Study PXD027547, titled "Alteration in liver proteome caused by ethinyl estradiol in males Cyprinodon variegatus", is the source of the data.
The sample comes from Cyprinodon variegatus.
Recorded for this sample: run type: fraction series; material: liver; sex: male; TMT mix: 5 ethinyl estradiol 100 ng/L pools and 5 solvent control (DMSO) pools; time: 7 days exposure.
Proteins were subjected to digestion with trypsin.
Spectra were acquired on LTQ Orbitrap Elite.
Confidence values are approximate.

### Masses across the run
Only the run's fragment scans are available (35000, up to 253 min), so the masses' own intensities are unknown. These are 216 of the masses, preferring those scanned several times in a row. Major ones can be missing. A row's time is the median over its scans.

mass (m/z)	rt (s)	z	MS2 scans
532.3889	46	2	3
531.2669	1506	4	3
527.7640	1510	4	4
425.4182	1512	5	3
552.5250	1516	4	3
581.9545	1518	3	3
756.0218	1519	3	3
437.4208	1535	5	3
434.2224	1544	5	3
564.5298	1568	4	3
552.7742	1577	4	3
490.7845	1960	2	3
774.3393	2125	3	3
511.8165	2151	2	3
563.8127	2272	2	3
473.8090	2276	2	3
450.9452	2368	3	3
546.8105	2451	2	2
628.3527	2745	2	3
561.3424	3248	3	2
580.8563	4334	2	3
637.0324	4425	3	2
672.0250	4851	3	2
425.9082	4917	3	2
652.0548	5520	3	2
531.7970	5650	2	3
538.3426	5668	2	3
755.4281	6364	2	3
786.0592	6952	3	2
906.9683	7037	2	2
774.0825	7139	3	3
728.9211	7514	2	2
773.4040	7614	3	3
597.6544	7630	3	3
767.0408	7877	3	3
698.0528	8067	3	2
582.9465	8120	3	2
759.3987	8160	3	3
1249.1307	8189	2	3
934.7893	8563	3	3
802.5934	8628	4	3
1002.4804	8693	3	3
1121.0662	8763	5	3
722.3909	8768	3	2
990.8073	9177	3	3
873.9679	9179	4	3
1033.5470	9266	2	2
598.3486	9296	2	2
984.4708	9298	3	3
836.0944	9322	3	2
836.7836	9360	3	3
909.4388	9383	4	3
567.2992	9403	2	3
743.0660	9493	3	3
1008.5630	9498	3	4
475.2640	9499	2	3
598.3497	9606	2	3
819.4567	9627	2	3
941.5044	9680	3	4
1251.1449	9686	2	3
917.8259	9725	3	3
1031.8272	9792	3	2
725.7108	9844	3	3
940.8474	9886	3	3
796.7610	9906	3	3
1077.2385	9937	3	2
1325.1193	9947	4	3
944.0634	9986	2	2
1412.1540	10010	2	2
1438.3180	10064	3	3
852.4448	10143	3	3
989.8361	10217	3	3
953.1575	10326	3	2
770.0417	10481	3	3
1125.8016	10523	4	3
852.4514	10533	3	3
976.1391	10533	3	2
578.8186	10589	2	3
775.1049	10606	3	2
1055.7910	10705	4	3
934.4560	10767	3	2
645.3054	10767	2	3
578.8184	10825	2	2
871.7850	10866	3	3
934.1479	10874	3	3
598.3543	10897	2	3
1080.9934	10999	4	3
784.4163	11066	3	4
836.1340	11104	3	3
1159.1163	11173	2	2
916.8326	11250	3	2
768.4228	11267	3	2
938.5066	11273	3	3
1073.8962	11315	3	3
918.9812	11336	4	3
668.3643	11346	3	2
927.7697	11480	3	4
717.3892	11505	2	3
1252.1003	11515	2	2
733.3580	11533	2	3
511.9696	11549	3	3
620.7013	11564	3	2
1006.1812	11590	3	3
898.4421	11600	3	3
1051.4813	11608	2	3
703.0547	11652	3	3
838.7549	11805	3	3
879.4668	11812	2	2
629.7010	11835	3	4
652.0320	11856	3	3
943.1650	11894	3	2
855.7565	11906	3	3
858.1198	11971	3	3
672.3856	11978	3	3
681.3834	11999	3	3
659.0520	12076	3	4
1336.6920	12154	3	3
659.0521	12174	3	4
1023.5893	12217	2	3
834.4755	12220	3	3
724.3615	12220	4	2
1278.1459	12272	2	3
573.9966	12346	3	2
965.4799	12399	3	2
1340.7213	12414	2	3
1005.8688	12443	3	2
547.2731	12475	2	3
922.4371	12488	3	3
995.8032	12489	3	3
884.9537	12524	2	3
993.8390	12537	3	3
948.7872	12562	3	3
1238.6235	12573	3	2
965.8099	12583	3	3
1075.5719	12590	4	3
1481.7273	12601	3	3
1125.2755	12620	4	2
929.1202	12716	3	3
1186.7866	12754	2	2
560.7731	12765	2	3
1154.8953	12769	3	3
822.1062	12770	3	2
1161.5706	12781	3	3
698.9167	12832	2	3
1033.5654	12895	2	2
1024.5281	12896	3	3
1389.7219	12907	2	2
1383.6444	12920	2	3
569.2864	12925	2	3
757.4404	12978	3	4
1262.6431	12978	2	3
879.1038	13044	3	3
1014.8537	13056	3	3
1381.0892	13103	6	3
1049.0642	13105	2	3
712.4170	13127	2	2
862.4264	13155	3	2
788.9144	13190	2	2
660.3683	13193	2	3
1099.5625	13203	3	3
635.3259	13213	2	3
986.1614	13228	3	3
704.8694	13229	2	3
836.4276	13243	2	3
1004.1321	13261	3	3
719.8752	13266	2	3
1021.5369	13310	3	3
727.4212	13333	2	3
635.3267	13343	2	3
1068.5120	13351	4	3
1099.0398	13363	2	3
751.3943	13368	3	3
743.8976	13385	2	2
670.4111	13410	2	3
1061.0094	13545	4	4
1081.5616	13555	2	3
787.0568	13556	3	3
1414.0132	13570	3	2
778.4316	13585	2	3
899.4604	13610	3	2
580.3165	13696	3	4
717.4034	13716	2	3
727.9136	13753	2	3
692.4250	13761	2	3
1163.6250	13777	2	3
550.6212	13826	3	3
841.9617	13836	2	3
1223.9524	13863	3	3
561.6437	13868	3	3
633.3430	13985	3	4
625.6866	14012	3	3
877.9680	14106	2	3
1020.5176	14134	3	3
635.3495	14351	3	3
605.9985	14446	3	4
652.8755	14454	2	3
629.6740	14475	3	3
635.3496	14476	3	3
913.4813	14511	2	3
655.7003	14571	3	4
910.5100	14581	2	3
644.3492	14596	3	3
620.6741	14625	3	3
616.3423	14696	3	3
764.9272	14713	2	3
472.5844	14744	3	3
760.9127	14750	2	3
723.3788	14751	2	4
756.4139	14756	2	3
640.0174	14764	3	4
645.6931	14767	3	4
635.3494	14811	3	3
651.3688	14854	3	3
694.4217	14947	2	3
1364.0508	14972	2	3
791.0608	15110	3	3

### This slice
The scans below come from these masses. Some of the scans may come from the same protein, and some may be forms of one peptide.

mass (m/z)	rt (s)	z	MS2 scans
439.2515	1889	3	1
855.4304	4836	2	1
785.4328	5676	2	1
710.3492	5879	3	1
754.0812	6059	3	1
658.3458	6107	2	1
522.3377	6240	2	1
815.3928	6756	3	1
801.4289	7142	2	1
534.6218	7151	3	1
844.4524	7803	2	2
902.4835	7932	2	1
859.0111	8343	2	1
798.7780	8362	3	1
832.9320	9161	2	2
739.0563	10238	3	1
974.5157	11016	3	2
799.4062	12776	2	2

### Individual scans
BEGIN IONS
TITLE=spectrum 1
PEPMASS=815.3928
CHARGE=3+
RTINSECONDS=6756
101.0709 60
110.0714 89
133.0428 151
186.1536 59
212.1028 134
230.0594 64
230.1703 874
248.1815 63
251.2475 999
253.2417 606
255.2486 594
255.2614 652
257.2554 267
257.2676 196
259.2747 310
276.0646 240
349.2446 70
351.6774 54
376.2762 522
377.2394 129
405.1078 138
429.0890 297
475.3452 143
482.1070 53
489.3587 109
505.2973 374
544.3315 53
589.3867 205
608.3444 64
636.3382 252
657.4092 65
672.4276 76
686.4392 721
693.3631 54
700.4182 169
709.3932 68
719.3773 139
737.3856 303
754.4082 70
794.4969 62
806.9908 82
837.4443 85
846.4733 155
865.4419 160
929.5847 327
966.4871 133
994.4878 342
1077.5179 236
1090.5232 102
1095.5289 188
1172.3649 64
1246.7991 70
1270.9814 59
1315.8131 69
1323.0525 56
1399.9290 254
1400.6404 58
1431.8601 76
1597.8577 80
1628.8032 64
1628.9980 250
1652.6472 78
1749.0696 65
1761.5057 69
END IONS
Top candidate: [+229.1629]-FQMTQETVC[+57.0215]DEC[+57.0215]PNVK[+229.1629] (almost certain, 99%)
From: DnaJ homolog subfamily B member 11 (A0A3Q2FRQ4)
Marked peaks:
- tag ion, 230.1703
- y4, 686.4392
- y1, 376.2762
- b2, 505.2973
- b6, 994.4878
- b4, 737.3856
- b3, 636.3382
- b7-H2O, 1077.5179
- y3, 589.3867
- b7, 1095.5289
- b5, 865.4419
- y5, 846.4733
- immonium C(cam), 133.0428
- y2, 475.3452
- b4-H2O, 719.3773
- internal-C[+57.0215]DE, 405.1078
- a6, 966.4871
- b1, 377.2394
- a5, 837.4443
- a1, 349.2446
- a4, 709.3932
- a3, 608.3444
- immonium Q, 101.0709

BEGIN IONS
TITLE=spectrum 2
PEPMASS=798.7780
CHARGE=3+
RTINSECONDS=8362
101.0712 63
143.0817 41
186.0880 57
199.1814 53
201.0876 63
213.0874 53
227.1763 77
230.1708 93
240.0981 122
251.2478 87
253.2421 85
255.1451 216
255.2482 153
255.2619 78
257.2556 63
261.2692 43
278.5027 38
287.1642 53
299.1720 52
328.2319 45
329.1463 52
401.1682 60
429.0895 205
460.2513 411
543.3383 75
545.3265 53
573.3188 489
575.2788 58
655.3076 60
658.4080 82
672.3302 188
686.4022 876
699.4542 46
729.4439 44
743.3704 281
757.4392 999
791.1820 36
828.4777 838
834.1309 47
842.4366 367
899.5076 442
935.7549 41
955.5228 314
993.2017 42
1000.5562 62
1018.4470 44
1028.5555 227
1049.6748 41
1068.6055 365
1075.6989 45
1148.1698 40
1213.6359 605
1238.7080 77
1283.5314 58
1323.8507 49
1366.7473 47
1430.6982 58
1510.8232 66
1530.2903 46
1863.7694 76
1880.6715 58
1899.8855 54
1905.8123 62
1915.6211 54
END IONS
Top candidate: [+229.1629]-AGSQLAAAEQGIIIVAPDTSPR (almost certain, 99%)
From: S-formylglutathione hydrolase (A0A3Q2CQT8)
Marked peaks:
- b6, 757.4392
- b5, 686.4022
- b7, 828.4777
- b11, 1213.6359
- b4, 573.3188
- b8, 899.5076
- y4, 460.2513
- y8, 842.4366
- y10, 1068.6055
- y9, 955.5228
- y7, 743.3704
- b9, 1028.5555
- y2-NH3, 255.1451
- y6, 672.3302
- tag ion, 230.1708
- a5, 658.4080
- internal-II, 227.1763
- y12, 1238.7080
- internal-AE, 201.0876
- immonium Q, 101.0712
- a9, 1000.5562
- internal-PDTS, 401.1682
- y6-NH3, 655.3076
- y5, 575.2788
- internal-QG, 186.0880
- internal-PD, 213.0874
- a4, 545.3265
- internal-II-CO, 199.1814
- internal-QGI, 299.1720
- internal-AEQ, 329.1463
- a6, 729.4439
- internal-AA, 143.0817

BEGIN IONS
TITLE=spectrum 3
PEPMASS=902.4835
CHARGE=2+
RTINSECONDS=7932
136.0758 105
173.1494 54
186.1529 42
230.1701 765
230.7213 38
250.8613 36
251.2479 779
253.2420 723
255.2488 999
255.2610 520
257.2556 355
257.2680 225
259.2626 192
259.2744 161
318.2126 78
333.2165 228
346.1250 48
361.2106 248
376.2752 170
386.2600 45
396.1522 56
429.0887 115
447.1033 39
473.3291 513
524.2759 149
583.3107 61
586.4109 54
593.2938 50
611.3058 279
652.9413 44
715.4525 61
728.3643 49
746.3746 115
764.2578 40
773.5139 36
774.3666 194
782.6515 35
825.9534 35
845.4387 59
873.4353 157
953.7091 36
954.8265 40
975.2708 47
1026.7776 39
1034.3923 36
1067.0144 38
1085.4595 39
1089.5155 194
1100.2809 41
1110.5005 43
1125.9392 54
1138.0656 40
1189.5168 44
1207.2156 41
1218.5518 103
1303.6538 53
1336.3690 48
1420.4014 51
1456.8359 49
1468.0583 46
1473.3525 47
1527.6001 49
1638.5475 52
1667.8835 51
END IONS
Top candidate: [+229.1629]-MYSYVTDELPK[+229.1629] (almost certain, 99%)
From: S-formylglutathione hydrolase (A0A3Q2CQT8)
Marked peaks:
- tag ion, 230.1701
- y2, 473.3291
- b3, 611.3058
- b1, 361.2106
- a1, 333.2165
- b4, 774.3666
- b7, 1089.5155
- y1, 376.2752
- b5, 873.4353
- b2, 524.2759
- a4, 746.3746
- immonium Y, 136.0758
- b8, 1218.5518
- y4, 715.4525
- a3, 583.3107
- a5, 845.4387
- y3, 586.4109
- b3-H2O, 593.2938
- internal-TDE, 346.1250

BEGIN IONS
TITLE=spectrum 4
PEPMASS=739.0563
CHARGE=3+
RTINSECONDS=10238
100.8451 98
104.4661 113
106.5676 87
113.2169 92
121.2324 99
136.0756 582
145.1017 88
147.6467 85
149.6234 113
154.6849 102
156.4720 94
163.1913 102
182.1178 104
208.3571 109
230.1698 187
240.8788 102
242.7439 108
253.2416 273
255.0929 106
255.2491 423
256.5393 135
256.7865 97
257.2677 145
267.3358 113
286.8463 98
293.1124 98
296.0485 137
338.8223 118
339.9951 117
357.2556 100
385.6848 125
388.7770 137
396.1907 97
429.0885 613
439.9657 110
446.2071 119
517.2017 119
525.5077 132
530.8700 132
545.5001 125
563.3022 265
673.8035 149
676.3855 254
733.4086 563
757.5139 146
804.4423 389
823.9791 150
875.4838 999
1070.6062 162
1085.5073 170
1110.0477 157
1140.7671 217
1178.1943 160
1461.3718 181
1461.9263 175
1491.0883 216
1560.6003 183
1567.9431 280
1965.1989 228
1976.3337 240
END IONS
Top candidate: [+229.1629]-FADLGAAYEVLSDEEK[+229.1629] (about even, 50%)
From: DnaJ homolog subfamily B member 11 (A0A3Q2FRQ4), if the peptide is right
Marked peaks:
- b7, 875.4838
- immonium Y, 136.0756
- b5, 733.4086
- b6, 804.4423
- b3, 563.3022
- b4, 676.3855
- tag ion, 230.1698

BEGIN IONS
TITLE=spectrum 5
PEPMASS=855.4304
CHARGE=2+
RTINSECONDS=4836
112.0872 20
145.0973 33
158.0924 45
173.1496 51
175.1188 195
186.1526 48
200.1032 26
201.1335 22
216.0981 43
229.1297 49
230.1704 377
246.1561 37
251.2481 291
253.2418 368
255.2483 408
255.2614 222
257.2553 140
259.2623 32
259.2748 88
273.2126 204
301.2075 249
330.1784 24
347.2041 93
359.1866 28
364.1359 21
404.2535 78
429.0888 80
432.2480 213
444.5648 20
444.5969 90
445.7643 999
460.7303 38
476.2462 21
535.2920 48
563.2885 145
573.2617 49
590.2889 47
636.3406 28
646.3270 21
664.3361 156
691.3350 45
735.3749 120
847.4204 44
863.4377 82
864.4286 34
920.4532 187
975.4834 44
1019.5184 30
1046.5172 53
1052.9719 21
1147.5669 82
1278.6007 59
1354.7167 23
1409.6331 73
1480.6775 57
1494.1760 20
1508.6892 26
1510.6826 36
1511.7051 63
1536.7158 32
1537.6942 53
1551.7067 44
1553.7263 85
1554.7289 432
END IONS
Top candidate: [+229.1629]-AMMTAQGVTNETAR (almost certain, 99%)
From: Thymidine phosphorylase (A0A3Q2EFP3)
Marked peaks:
- tag ion, 230.1704
- b1, 301.2075
- b2, 432.2480
- a1, 273.2126
- y1, 175.1188
- b7, 920.4532
- b4, 664.3361
- b3, 563.2885
- b5, 735.3749
- y3, 347.2041
- y11, 1147.5669
- b6, 863.4377
- a2, 404.2535
- y12, 1278.6007
- y10, 1046.5172
- y2-NH3, 229.1297
- y5-NH3, 573.2617
- a3, 535.2920
- y5, 590.2889
- y1-NH3, 158.0924
- y6, 691.3350
- y8, 847.4204
- y9, 975.4834
- y2, 246.1561
- b8, 1019.5184
- a4, 636.3406
- y3-NH3, 330.1784
- b4-H2O, 646.3270
- internal-MMT, 364.1359
- y4, 476.2462
- immonium R-NH3, 112.0872

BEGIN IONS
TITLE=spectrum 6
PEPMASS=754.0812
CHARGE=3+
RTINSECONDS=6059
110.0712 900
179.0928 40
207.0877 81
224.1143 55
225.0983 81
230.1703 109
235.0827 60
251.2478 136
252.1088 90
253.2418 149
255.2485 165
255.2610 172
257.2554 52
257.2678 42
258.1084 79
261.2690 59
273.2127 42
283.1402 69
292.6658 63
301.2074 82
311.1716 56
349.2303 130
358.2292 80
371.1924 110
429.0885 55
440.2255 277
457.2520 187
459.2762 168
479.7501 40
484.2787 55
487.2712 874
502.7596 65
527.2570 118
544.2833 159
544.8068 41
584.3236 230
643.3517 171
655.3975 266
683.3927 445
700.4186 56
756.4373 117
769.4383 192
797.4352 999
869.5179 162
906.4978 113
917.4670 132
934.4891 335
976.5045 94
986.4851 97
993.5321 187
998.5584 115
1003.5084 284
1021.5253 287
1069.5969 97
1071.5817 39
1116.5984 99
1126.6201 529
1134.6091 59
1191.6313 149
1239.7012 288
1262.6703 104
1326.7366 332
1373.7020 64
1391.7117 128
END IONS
Top candidate: [+229.1629]-AGEPVNHSIGAELLVSPGQR (almost certain, 99%)
From: Thymidine phosphorylase (A0A3Q2EFP3)
Marked peaks:
- b6, 797.4352
- immonium H, 110.0712
- b3, 487.2712
- y11, 1126.6201
- b5, 683.3927
- b7, 934.4891
- y13, 1326.7366
- y12, 1239.7012
- b8, 1021.5253
- b8-H2O, 1003.5084
- y4-NH3, 440.2255
- a5, 655.3975
- b4, 584.3236
- a6, 769.4383
- y4, 457.2520
- a8, 993.5321
- y6, 643.3517
- a3, 459.2762
- y8, 869.5179
- y5, 544.2833
- b10, 1191.6313
- b7-NH3, 917.4670
- b12, 1391.7117
- y5-NH3, 527.2570
- y7, 756.4373
- y9, 998.5584
- a7, 906.4978
- internal-IGAE, 371.1924
- tag ion, 230.1703
- b11, 1262.6703
- b9-H2O, 1116.5984
- y10, 1069.5969
- internal-NH, 252.1088
- b1, 301.2074
- internal-HS, 225.0983
- internal-HS-H2O, 207.0877
- b2, 358.2292
- internal-GAE, 258.1084
- internal-PGQ, 283.1402
- b12-H2O, 1373.7020
- b9, 1134.6091
- internal-PVN, 311.1716
- internal-NH-CO, 224.1143
- a1, 273.2127

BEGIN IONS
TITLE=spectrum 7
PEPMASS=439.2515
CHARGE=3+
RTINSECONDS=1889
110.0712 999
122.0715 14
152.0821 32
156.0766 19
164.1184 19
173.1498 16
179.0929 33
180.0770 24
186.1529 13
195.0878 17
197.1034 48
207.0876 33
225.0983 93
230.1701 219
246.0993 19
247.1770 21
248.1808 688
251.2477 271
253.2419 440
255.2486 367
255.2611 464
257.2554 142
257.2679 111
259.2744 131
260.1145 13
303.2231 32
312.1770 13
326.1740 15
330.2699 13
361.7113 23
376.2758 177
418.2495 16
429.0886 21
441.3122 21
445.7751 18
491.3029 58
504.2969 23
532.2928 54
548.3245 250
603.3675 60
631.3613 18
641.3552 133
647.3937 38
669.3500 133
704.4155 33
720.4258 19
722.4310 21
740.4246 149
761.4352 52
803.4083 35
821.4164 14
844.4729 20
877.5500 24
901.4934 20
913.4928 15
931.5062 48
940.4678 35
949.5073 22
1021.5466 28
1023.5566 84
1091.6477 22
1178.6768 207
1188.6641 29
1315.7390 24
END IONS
Top candidate: [+229.1629]-HSTGGVGDK[+229.1629] (almost certain, 99%)
From: Thymidine phosphorylase (A0A3Q2EFP3)
Marked peaks:
- immonium H, 110.0712
- y3, 548.3245
- tag ion, 230.1701
- y1, 376.2758
- a5, 641.3552
- b5, 669.3500
- y2, 491.3029
- y6, 761.4352
- y8-H2O, 931.5062
- y4, 647.3937
- b8, 940.4678
- y5, 704.4155
- precursor, 1315.7390
- y8, 949.5073
- y7-H2O, 844.4729
- b5-H2O++, 326.1740

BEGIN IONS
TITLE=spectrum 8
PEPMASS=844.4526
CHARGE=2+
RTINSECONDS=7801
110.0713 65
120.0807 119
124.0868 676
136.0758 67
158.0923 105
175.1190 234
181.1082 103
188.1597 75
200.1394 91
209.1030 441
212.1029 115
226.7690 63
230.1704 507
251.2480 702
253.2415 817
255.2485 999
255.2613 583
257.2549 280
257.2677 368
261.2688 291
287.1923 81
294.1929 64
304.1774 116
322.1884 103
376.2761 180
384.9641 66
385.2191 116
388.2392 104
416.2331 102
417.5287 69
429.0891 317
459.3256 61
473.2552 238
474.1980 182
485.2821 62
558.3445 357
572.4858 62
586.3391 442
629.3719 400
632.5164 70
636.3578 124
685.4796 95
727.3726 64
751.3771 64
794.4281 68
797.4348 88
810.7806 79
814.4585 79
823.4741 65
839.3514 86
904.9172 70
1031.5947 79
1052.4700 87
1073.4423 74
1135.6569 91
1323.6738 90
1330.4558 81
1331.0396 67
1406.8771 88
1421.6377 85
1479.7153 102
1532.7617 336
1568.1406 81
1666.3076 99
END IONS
Top candidate: [+229.1629]-GEGLPNFDNINIR (almost certain, 99%)
From: DnaJ homolog subfamily B member 11 (A0A3Q2FRQ4)
Marked peaks:
- tag ion, 230.1704
- b4, 586.3391
- y5, 629.3719
- a4, 558.3445
- b3, 473.2552
- y1, 175.1190
- immonium F, 120.0807
- y3-NH3, 385.2191
- y1-NH3, 158.0923
- a2, 388.2392
- b2, 416.2331
- b6, 797.4348
- b1, 287.1923
- y6-NH3, 727.3726

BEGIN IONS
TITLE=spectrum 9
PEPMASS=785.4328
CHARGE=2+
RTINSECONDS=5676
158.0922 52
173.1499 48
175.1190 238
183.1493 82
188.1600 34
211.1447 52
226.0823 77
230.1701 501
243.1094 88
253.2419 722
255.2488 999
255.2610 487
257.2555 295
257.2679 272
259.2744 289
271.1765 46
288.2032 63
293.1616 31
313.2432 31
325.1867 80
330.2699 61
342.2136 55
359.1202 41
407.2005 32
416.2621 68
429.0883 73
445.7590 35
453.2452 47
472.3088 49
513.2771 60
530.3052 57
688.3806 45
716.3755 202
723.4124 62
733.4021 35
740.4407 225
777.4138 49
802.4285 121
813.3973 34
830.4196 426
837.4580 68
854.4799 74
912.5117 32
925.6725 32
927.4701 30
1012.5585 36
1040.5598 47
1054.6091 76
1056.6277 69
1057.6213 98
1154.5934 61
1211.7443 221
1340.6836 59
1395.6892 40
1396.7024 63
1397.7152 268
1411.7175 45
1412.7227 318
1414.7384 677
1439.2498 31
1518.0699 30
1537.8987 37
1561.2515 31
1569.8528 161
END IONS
Top candidate: [+42.0106]-SNDK[+229.1629]NPLNQLR (almost certain, 99%)
From: Uncharacterized protein (A0A3Q2CRF9)
Marked peaks:
- tag ion, 230.1701
- b5, 830.4196
- y1, 175.1190
- y6, 740.4407
- y8, 1211.7443
- b4, 716.3755
- precursor, 1569.8528
- a5, 802.4285
- internal-NPL, 325.1867
- b2-H2O, 226.0823
- y7, 854.4799
- y3, 416.2621
- y7-NH3, 837.4580
- y2, 288.2032
- y6-NH3, 723.4124
- b8, 1154.5934
- y4-NH3, 513.2771
- y4, 530.3052
- y1-NH3, 158.0922
- b7, 1040.5598
- internal-PLNQ, 453.2452
- y2-NH3, 271.1765
- a4, 688.3806
- b3, 359.1202
- a7, 1012.5585
- b5-NH3, 813.3973
- b5-NH3++, 407.2005
- b6, 927.4701

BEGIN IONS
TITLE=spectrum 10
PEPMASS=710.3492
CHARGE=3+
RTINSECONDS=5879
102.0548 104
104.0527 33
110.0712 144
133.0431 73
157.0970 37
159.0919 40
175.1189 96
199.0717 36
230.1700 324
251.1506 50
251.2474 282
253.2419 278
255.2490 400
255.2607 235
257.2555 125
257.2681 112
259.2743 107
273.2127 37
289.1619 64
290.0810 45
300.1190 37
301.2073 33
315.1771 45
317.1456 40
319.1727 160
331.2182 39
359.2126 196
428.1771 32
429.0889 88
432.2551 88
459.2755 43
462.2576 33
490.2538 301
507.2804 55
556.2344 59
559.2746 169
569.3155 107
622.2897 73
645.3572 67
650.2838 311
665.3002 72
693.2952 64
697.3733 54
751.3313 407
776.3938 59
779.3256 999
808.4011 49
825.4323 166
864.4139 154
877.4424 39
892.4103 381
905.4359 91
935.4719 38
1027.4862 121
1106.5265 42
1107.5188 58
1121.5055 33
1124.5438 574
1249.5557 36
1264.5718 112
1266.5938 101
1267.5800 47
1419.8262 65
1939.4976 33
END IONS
Top candidate: [+229.1629]-EMC[+57.0215]ELIPSDQQHLSGR (almost certain, 99%)
From: Crystallin, lambda 1 (A0A3Q2D7C1)
Marked peaks:
- b4, 779.3256
- y10, 1124.5438
- a4, 751.3313
- b5, 892.4103
- tag ion, 230.1700
- b3, 650.2838
- b2, 490.2538
- b1, 359.2126
- y7, 825.4323
- y3, 319.1727
- a5, 864.4139
- immonium H, 110.0712
- y9, 1027.4862
- y5, 569.3155
- immonium E, 102.0548
- y1, 175.1189
- y4, 432.2551
- a3, 622.2897
- immonium C(cam), 133.0431
- internal-PSDQQH, 693.2952
- internal-PSDQQ, 556.2344
- y10-NH3, 1107.5188
- y6, 697.3733
- internal-HL, 251.1506
- y7-NH3, 808.4011
- internal-C[+57.0215]E, 290.0810
- y10-H2O, 1106.5265
- a1, 331.2182
- internal-PSD, 300.1190
- immonium M, 104.0527
- a2, 462.2576
- internal-PSDQ, 428.1771

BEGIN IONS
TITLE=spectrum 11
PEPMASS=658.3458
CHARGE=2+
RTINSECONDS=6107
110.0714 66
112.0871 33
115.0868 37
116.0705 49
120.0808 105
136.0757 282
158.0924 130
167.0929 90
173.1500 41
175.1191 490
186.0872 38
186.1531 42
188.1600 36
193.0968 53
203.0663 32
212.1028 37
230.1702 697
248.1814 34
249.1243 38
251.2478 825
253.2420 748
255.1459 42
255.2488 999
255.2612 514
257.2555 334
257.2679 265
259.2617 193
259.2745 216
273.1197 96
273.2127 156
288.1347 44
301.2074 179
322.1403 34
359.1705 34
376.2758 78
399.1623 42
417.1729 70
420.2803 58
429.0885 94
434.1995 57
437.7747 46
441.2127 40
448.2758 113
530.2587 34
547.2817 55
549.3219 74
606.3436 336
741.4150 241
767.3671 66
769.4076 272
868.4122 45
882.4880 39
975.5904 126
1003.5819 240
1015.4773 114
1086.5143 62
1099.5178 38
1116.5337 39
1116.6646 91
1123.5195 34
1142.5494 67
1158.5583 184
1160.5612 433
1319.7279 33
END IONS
Top candidate: [+229.1629]-AFTGYLGSDR (almost certain, 99%)
From: S-formylglutathione hydrolase (A0A3Q2CQT8)
Marked peaks:
- tag ion, 230.1702
- y1, 175.1191
- b4, 606.3436
- immonium Y, 136.0757
- b5, 769.4076
- a5, 741.4150
- b1, 301.2074
- a1, 273.2127
- y1-NH3, 158.0924
- y9, 1015.4773
- b2, 448.2758
- immonium F, 120.0808
- y2-NH3, 273.1197
- b3, 549.3219
- y4-NH3, 417.1729
- y7, 767.3671
- a2, 420.2803
- y4, 434.1995
- y5, 547.2817
- y8, 868.4122
- b6, 882.4880
- y3-H2O, 359.1705
- internal-TGY, 322.1403
- y5-NH3, 530.2587
- immonium R-NH3, 112.0871

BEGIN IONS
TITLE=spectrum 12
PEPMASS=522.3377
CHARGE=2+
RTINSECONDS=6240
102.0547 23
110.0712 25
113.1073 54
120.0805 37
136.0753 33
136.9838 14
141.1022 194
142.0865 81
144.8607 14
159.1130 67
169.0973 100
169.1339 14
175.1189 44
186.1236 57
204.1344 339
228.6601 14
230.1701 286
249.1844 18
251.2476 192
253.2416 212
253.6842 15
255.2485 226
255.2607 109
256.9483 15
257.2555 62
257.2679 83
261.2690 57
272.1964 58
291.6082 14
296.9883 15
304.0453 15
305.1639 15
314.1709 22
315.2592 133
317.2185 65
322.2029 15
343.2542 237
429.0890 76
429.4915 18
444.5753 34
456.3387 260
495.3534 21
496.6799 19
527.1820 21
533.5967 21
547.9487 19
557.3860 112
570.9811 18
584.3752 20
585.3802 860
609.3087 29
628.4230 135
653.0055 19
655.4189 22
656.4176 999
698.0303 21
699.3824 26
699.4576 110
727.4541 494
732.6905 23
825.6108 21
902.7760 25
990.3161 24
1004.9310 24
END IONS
Top candidate: not identified

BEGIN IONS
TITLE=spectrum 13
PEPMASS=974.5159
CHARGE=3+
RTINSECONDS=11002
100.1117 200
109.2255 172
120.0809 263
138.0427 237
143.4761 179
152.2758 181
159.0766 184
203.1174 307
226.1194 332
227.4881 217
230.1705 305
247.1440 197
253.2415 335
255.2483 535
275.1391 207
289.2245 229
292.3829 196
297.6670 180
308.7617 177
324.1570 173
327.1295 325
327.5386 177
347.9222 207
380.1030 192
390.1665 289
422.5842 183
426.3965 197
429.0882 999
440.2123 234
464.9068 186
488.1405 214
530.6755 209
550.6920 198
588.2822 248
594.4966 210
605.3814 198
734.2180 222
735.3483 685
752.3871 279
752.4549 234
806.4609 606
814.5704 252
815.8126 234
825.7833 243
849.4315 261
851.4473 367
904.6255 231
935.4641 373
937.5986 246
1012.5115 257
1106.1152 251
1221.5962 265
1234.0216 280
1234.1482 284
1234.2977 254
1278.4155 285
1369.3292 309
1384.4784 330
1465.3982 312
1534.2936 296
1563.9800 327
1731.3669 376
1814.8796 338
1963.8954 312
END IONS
Top candidate: [+229.1629]-DDQFLSASQLLPDNLIAVC[+57.0215]SEK[+229.1629] (highly likely, 90%)
From: S-formylglutathione hydrolase (A0A3Q2CQT8)
Marked peaks:
- b4, 735.3483
- b6, 935.4641
- y5, 851.4473
- tag ion, 230.1705
- y4, 752.3871
- b9, 1221.5962
- immonium F, 120.0809
- b3, 588.2822

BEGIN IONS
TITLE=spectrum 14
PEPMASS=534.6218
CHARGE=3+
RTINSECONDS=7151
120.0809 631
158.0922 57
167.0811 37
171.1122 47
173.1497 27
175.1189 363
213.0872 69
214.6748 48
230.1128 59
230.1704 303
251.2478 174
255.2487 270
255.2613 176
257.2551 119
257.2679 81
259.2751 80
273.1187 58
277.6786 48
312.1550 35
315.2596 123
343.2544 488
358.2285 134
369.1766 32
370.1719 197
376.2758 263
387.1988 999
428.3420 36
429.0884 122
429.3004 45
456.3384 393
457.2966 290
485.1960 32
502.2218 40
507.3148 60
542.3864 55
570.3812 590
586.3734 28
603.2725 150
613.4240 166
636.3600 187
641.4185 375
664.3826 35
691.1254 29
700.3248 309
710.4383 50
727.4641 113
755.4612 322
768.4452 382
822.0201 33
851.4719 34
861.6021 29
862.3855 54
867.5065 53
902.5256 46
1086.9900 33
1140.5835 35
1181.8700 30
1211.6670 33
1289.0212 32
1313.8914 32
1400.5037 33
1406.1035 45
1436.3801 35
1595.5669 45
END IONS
Top candidate: [+229.1629]-LINANFPTDPDR (almost certain, 99%)
From: S-formylglutathione hydrolase (A0A3Q2CQT8)
Marked peaks:
- y3, 387.1988
- immonium F, 120.0809
- b3, 570.3812
- b1, 343.2544
- b2, 456.3384
- b4, 641.4185
- y1, 175.1189
- b5, 755.4612
- y6, 700.3248
- tag ion, 230.1704
- y3-NH3, 370.1719
- a4, 613.4240
- y5, 603.2725
- a1, 315.2596
- a5, 727.4641
- internal-DP, 213.0872
- y2-NH3, 273.1187
- y1-NH3, 158.0922
- a3, 542.3864
- b6, 902.5256
- y4, 502.2218
- a2, 428.3420
- y4-NH3, 485.1960

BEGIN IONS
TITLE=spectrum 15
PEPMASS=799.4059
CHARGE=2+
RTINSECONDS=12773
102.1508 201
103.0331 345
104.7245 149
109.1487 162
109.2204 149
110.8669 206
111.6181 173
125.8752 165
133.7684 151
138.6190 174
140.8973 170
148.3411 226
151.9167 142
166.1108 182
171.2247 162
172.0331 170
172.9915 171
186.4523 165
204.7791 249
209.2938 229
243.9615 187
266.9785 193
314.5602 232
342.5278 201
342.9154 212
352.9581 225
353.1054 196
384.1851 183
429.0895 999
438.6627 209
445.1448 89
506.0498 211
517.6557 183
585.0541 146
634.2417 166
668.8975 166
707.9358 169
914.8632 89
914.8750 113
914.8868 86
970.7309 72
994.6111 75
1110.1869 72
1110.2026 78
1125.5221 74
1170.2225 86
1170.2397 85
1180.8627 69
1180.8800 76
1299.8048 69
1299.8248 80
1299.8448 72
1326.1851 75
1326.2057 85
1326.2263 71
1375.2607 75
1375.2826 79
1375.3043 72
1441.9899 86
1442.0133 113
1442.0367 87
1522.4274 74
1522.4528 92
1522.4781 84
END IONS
Top candidate: no peptide assigned

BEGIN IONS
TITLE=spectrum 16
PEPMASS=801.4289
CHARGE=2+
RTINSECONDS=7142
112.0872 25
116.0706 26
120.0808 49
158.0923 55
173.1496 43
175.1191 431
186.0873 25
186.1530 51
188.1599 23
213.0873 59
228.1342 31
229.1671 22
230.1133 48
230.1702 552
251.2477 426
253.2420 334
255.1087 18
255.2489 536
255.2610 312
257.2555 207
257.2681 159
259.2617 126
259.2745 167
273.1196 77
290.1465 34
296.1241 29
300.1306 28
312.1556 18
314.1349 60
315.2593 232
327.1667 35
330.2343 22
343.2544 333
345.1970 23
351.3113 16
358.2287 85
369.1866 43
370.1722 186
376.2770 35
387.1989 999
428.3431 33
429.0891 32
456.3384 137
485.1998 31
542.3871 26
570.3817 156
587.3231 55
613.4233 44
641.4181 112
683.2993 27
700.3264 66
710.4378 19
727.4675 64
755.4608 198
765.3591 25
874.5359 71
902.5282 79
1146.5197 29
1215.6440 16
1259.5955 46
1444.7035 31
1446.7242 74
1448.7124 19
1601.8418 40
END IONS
The same neutral mass as scan 14, at another charge and at about the same time. Recurring here: that scan's b2, b3, b4, b5, b6, y1, y3 and y6.
Top candidate: [+229.1629]-LINANFPTDPDR (almost certain, 99%)
From: S-formylglutathione hydrolase (A0A3Q2CQT8)
Marked peaks:
- y3, 387.1989
- tag ion, 230.1702
- y1, 175.1191
- b1, 343.2544
- a1, 315.2593
- b5, 755.4608
- y3-NH3, 370.1722
- b3, 570.3817
- b2, 456.3384
- b4, 641.4181
- b6, 902.5282
- y2-NH3, 273.1196
- a6, 874.5359
- y6, 700.3264
- a5, 727.4675
- internal-PTD, 314.1349
- internal-DP, 213.0873
- y1-NH3, 158.0923
- immonium F, 120.0808
- y11, 1259.5955
- a4, 613.4233
- y3-H2O, 369.1866
- precursor, 1601.8418
- y2, 290.1465
- a2, 428.3431
- y4-NH3, 485.1998
- internal-IN, 228.1342
- internal-PTD-H2O, 296.1241
- y10, 1146.5197
- internal-NAN, 300.1306
- y6-NH3, 683.2993
- a3, 542.3871
- immonium R-NH3, 112.0872
- internal-NA, 186.0873

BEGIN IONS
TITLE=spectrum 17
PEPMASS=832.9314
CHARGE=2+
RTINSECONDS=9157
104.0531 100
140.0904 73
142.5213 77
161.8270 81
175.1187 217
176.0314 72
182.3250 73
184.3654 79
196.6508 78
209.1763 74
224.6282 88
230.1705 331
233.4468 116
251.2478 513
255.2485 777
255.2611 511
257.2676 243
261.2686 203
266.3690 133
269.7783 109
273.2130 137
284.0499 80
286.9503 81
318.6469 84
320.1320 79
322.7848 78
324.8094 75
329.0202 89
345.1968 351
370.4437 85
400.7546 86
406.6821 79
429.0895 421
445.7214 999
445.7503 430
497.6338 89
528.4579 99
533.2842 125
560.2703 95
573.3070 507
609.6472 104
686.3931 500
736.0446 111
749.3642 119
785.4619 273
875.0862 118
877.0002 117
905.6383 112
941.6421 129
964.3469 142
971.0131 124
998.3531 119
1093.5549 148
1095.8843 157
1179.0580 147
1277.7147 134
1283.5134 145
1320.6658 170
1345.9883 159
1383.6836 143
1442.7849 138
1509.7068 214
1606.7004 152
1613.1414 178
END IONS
Top candidate: [+229.1629]-DIDLVMSEGLGMR (almost certain, 99%)
From: Crystallin, lambda 1 (A0A3Q2D7C1)
Marked peaks:
- b3, 573.3070
- b4, 686.3931
- b1, 345.1968
- tag ion, 230.1705
- b5, 785.4619
- y1, 175.1187
- y12, 1320.6658
- y5, 533.2842
- y7, 749.3642
- immonium M, 104.0531

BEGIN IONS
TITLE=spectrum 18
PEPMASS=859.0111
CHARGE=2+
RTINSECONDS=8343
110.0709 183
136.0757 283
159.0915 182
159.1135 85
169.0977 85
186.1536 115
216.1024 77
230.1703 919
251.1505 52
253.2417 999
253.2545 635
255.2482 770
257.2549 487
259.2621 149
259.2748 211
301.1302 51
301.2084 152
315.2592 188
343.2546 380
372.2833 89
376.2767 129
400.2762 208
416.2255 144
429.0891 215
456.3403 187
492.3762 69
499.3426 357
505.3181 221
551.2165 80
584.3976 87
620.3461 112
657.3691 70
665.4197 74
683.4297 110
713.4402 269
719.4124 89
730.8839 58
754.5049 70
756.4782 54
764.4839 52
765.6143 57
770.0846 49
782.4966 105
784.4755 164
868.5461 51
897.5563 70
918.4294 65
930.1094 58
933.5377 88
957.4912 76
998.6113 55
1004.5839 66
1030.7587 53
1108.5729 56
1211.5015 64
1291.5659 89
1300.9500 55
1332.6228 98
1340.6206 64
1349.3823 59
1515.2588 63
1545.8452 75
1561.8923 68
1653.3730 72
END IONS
Top candidate: [+229.1629]-LLQEALTVDEK[+229.1629] (almost certain, 99%)
From: Thymidine phosphorylase (A0A3Q2EFP3)
Marked peaks:
- tag ion, 230.1703
- b1, 343.2546
- b4, 713.4402
- y2, 505.3181
- a1, 315.2592
- b2, 456.3403
- b5, 784.4755
- y1, 376.2767
- y3, 620.3461
- y4, 719.4124
- y6, 933.5377
- b3, 584.3976
- b6, 897.5563
- y7, 1004.5839
- b7, 998.6113
- a5, 756.4782

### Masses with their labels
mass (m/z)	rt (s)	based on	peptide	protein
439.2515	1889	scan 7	[+229.1629]-HSTGGVGDK[+229.1629]	Thymidine phosphorylase (A0A3Q2EFP3)
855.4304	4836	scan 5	[+229.1629]-AMMTAQGVTNETAR	Thymidine phosphorylase (A0A3Q2EFP3)
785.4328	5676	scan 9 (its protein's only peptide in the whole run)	[+42.0106]-SNDK[+229.1629]NPLNQLR	Uncharacterized protein (A0A3Q2CRF9) (rests on one peptide)
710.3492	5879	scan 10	[+229.1629]-EMC[+57.0215]ELIPSDQQHLSGR	Crystallin, lambda 1 (A0A3Q2D7C1)
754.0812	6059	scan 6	[+229.1629]-AGEPVNHSIGAELLVSPGQR	Thymidine phosphorylase (A0A3Q2EFP3)
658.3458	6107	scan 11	[+229.1629]-AFTGYLGSDR	S-formylglutathione hydrolase (A0A3Q2CQT8)
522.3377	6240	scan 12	unknown	-
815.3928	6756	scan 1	[+229.1629]-FQMTQETVC[+57.0215]DEC[+57.0215]PNVK[+229.1629]	DnaJ homolog subfamily B member 11 (A0A3Q2FRQ4)
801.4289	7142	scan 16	[+229.1629]-LINANFPTDPDR	S-formylglutathione hydrolase (A0A3Q2CQT8)
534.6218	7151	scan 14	[+229.1629]-LINANFPTDPDR	S-formylglutathione hydrolase (A0A3Q2CQT8)
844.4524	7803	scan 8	[+229.1629]-GEGLPNFDNINIR	DnaJ homolog subfamily B member 11 (A0A3Q2FRQ4)
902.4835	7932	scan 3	[+229.1629]-MYSYVTDELPK[+229.1629]	S-formylglutathione hydrolase (A0A3Q2CQT8)
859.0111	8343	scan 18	[+229.1629]-LLQEALTVDEK[+229.1629]	Thymidine phosphorylase (A0A3Q2EFP3)
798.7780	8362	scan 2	[+229.1629]-AGSQLAAAEQGIIIVAPDTSPR	S-formylglutathione hydrolase (A0A3Q2CQT8)
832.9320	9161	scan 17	[+229.1629]-DIDLVMSEGLGMR	Crystallin, lambda 1 (A0A3Q2D7C1)
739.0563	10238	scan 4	[+229.1629]-FADLGAAYEVLSDEEK[+229.1629] (only a guess)	DnaJ homolog subfamily B member 11 (A0A3Q2FRQ4), if the peptide is right
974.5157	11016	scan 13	[+229.1629]-DDQFLSASQLLPDNLIAVC[+57.0215]SEK[+229.1629]	S-formylglutathione hydrolase (A0A3Q2CQT8)
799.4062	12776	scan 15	unknown	-

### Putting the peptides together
- Scans 1 and 8: 2 peptides of DnaJ homolog subfamily B member 11 (A0A3Q2FRQ4). These scans cover residues 179-194 and 297-309 of its 349 residues. Scan 4 may belong here too.
- Scans 2, 3, 11, 13, 14 and 16: 5 peptides of S-formylglutathione hydrolase (A0A3Q2CQT8). These scans cover residues 117-138, 172-194, 239-248 and 277-298 of its 334 residues.
- Scans 5, 6, 7 and 18: 4 peptides of Thymidine phosphorylase (A0A3Q2EFP3). These scans cover residues 84-92, 313-326, 378-397 and 421-431 of its 449 residues.
- Scans 10 and 17: 2 peptides of Crystallin, lambda 1 (A0A3Q2D7C1). These scans cover residues 194-206 and 259-274 of its 292 residues.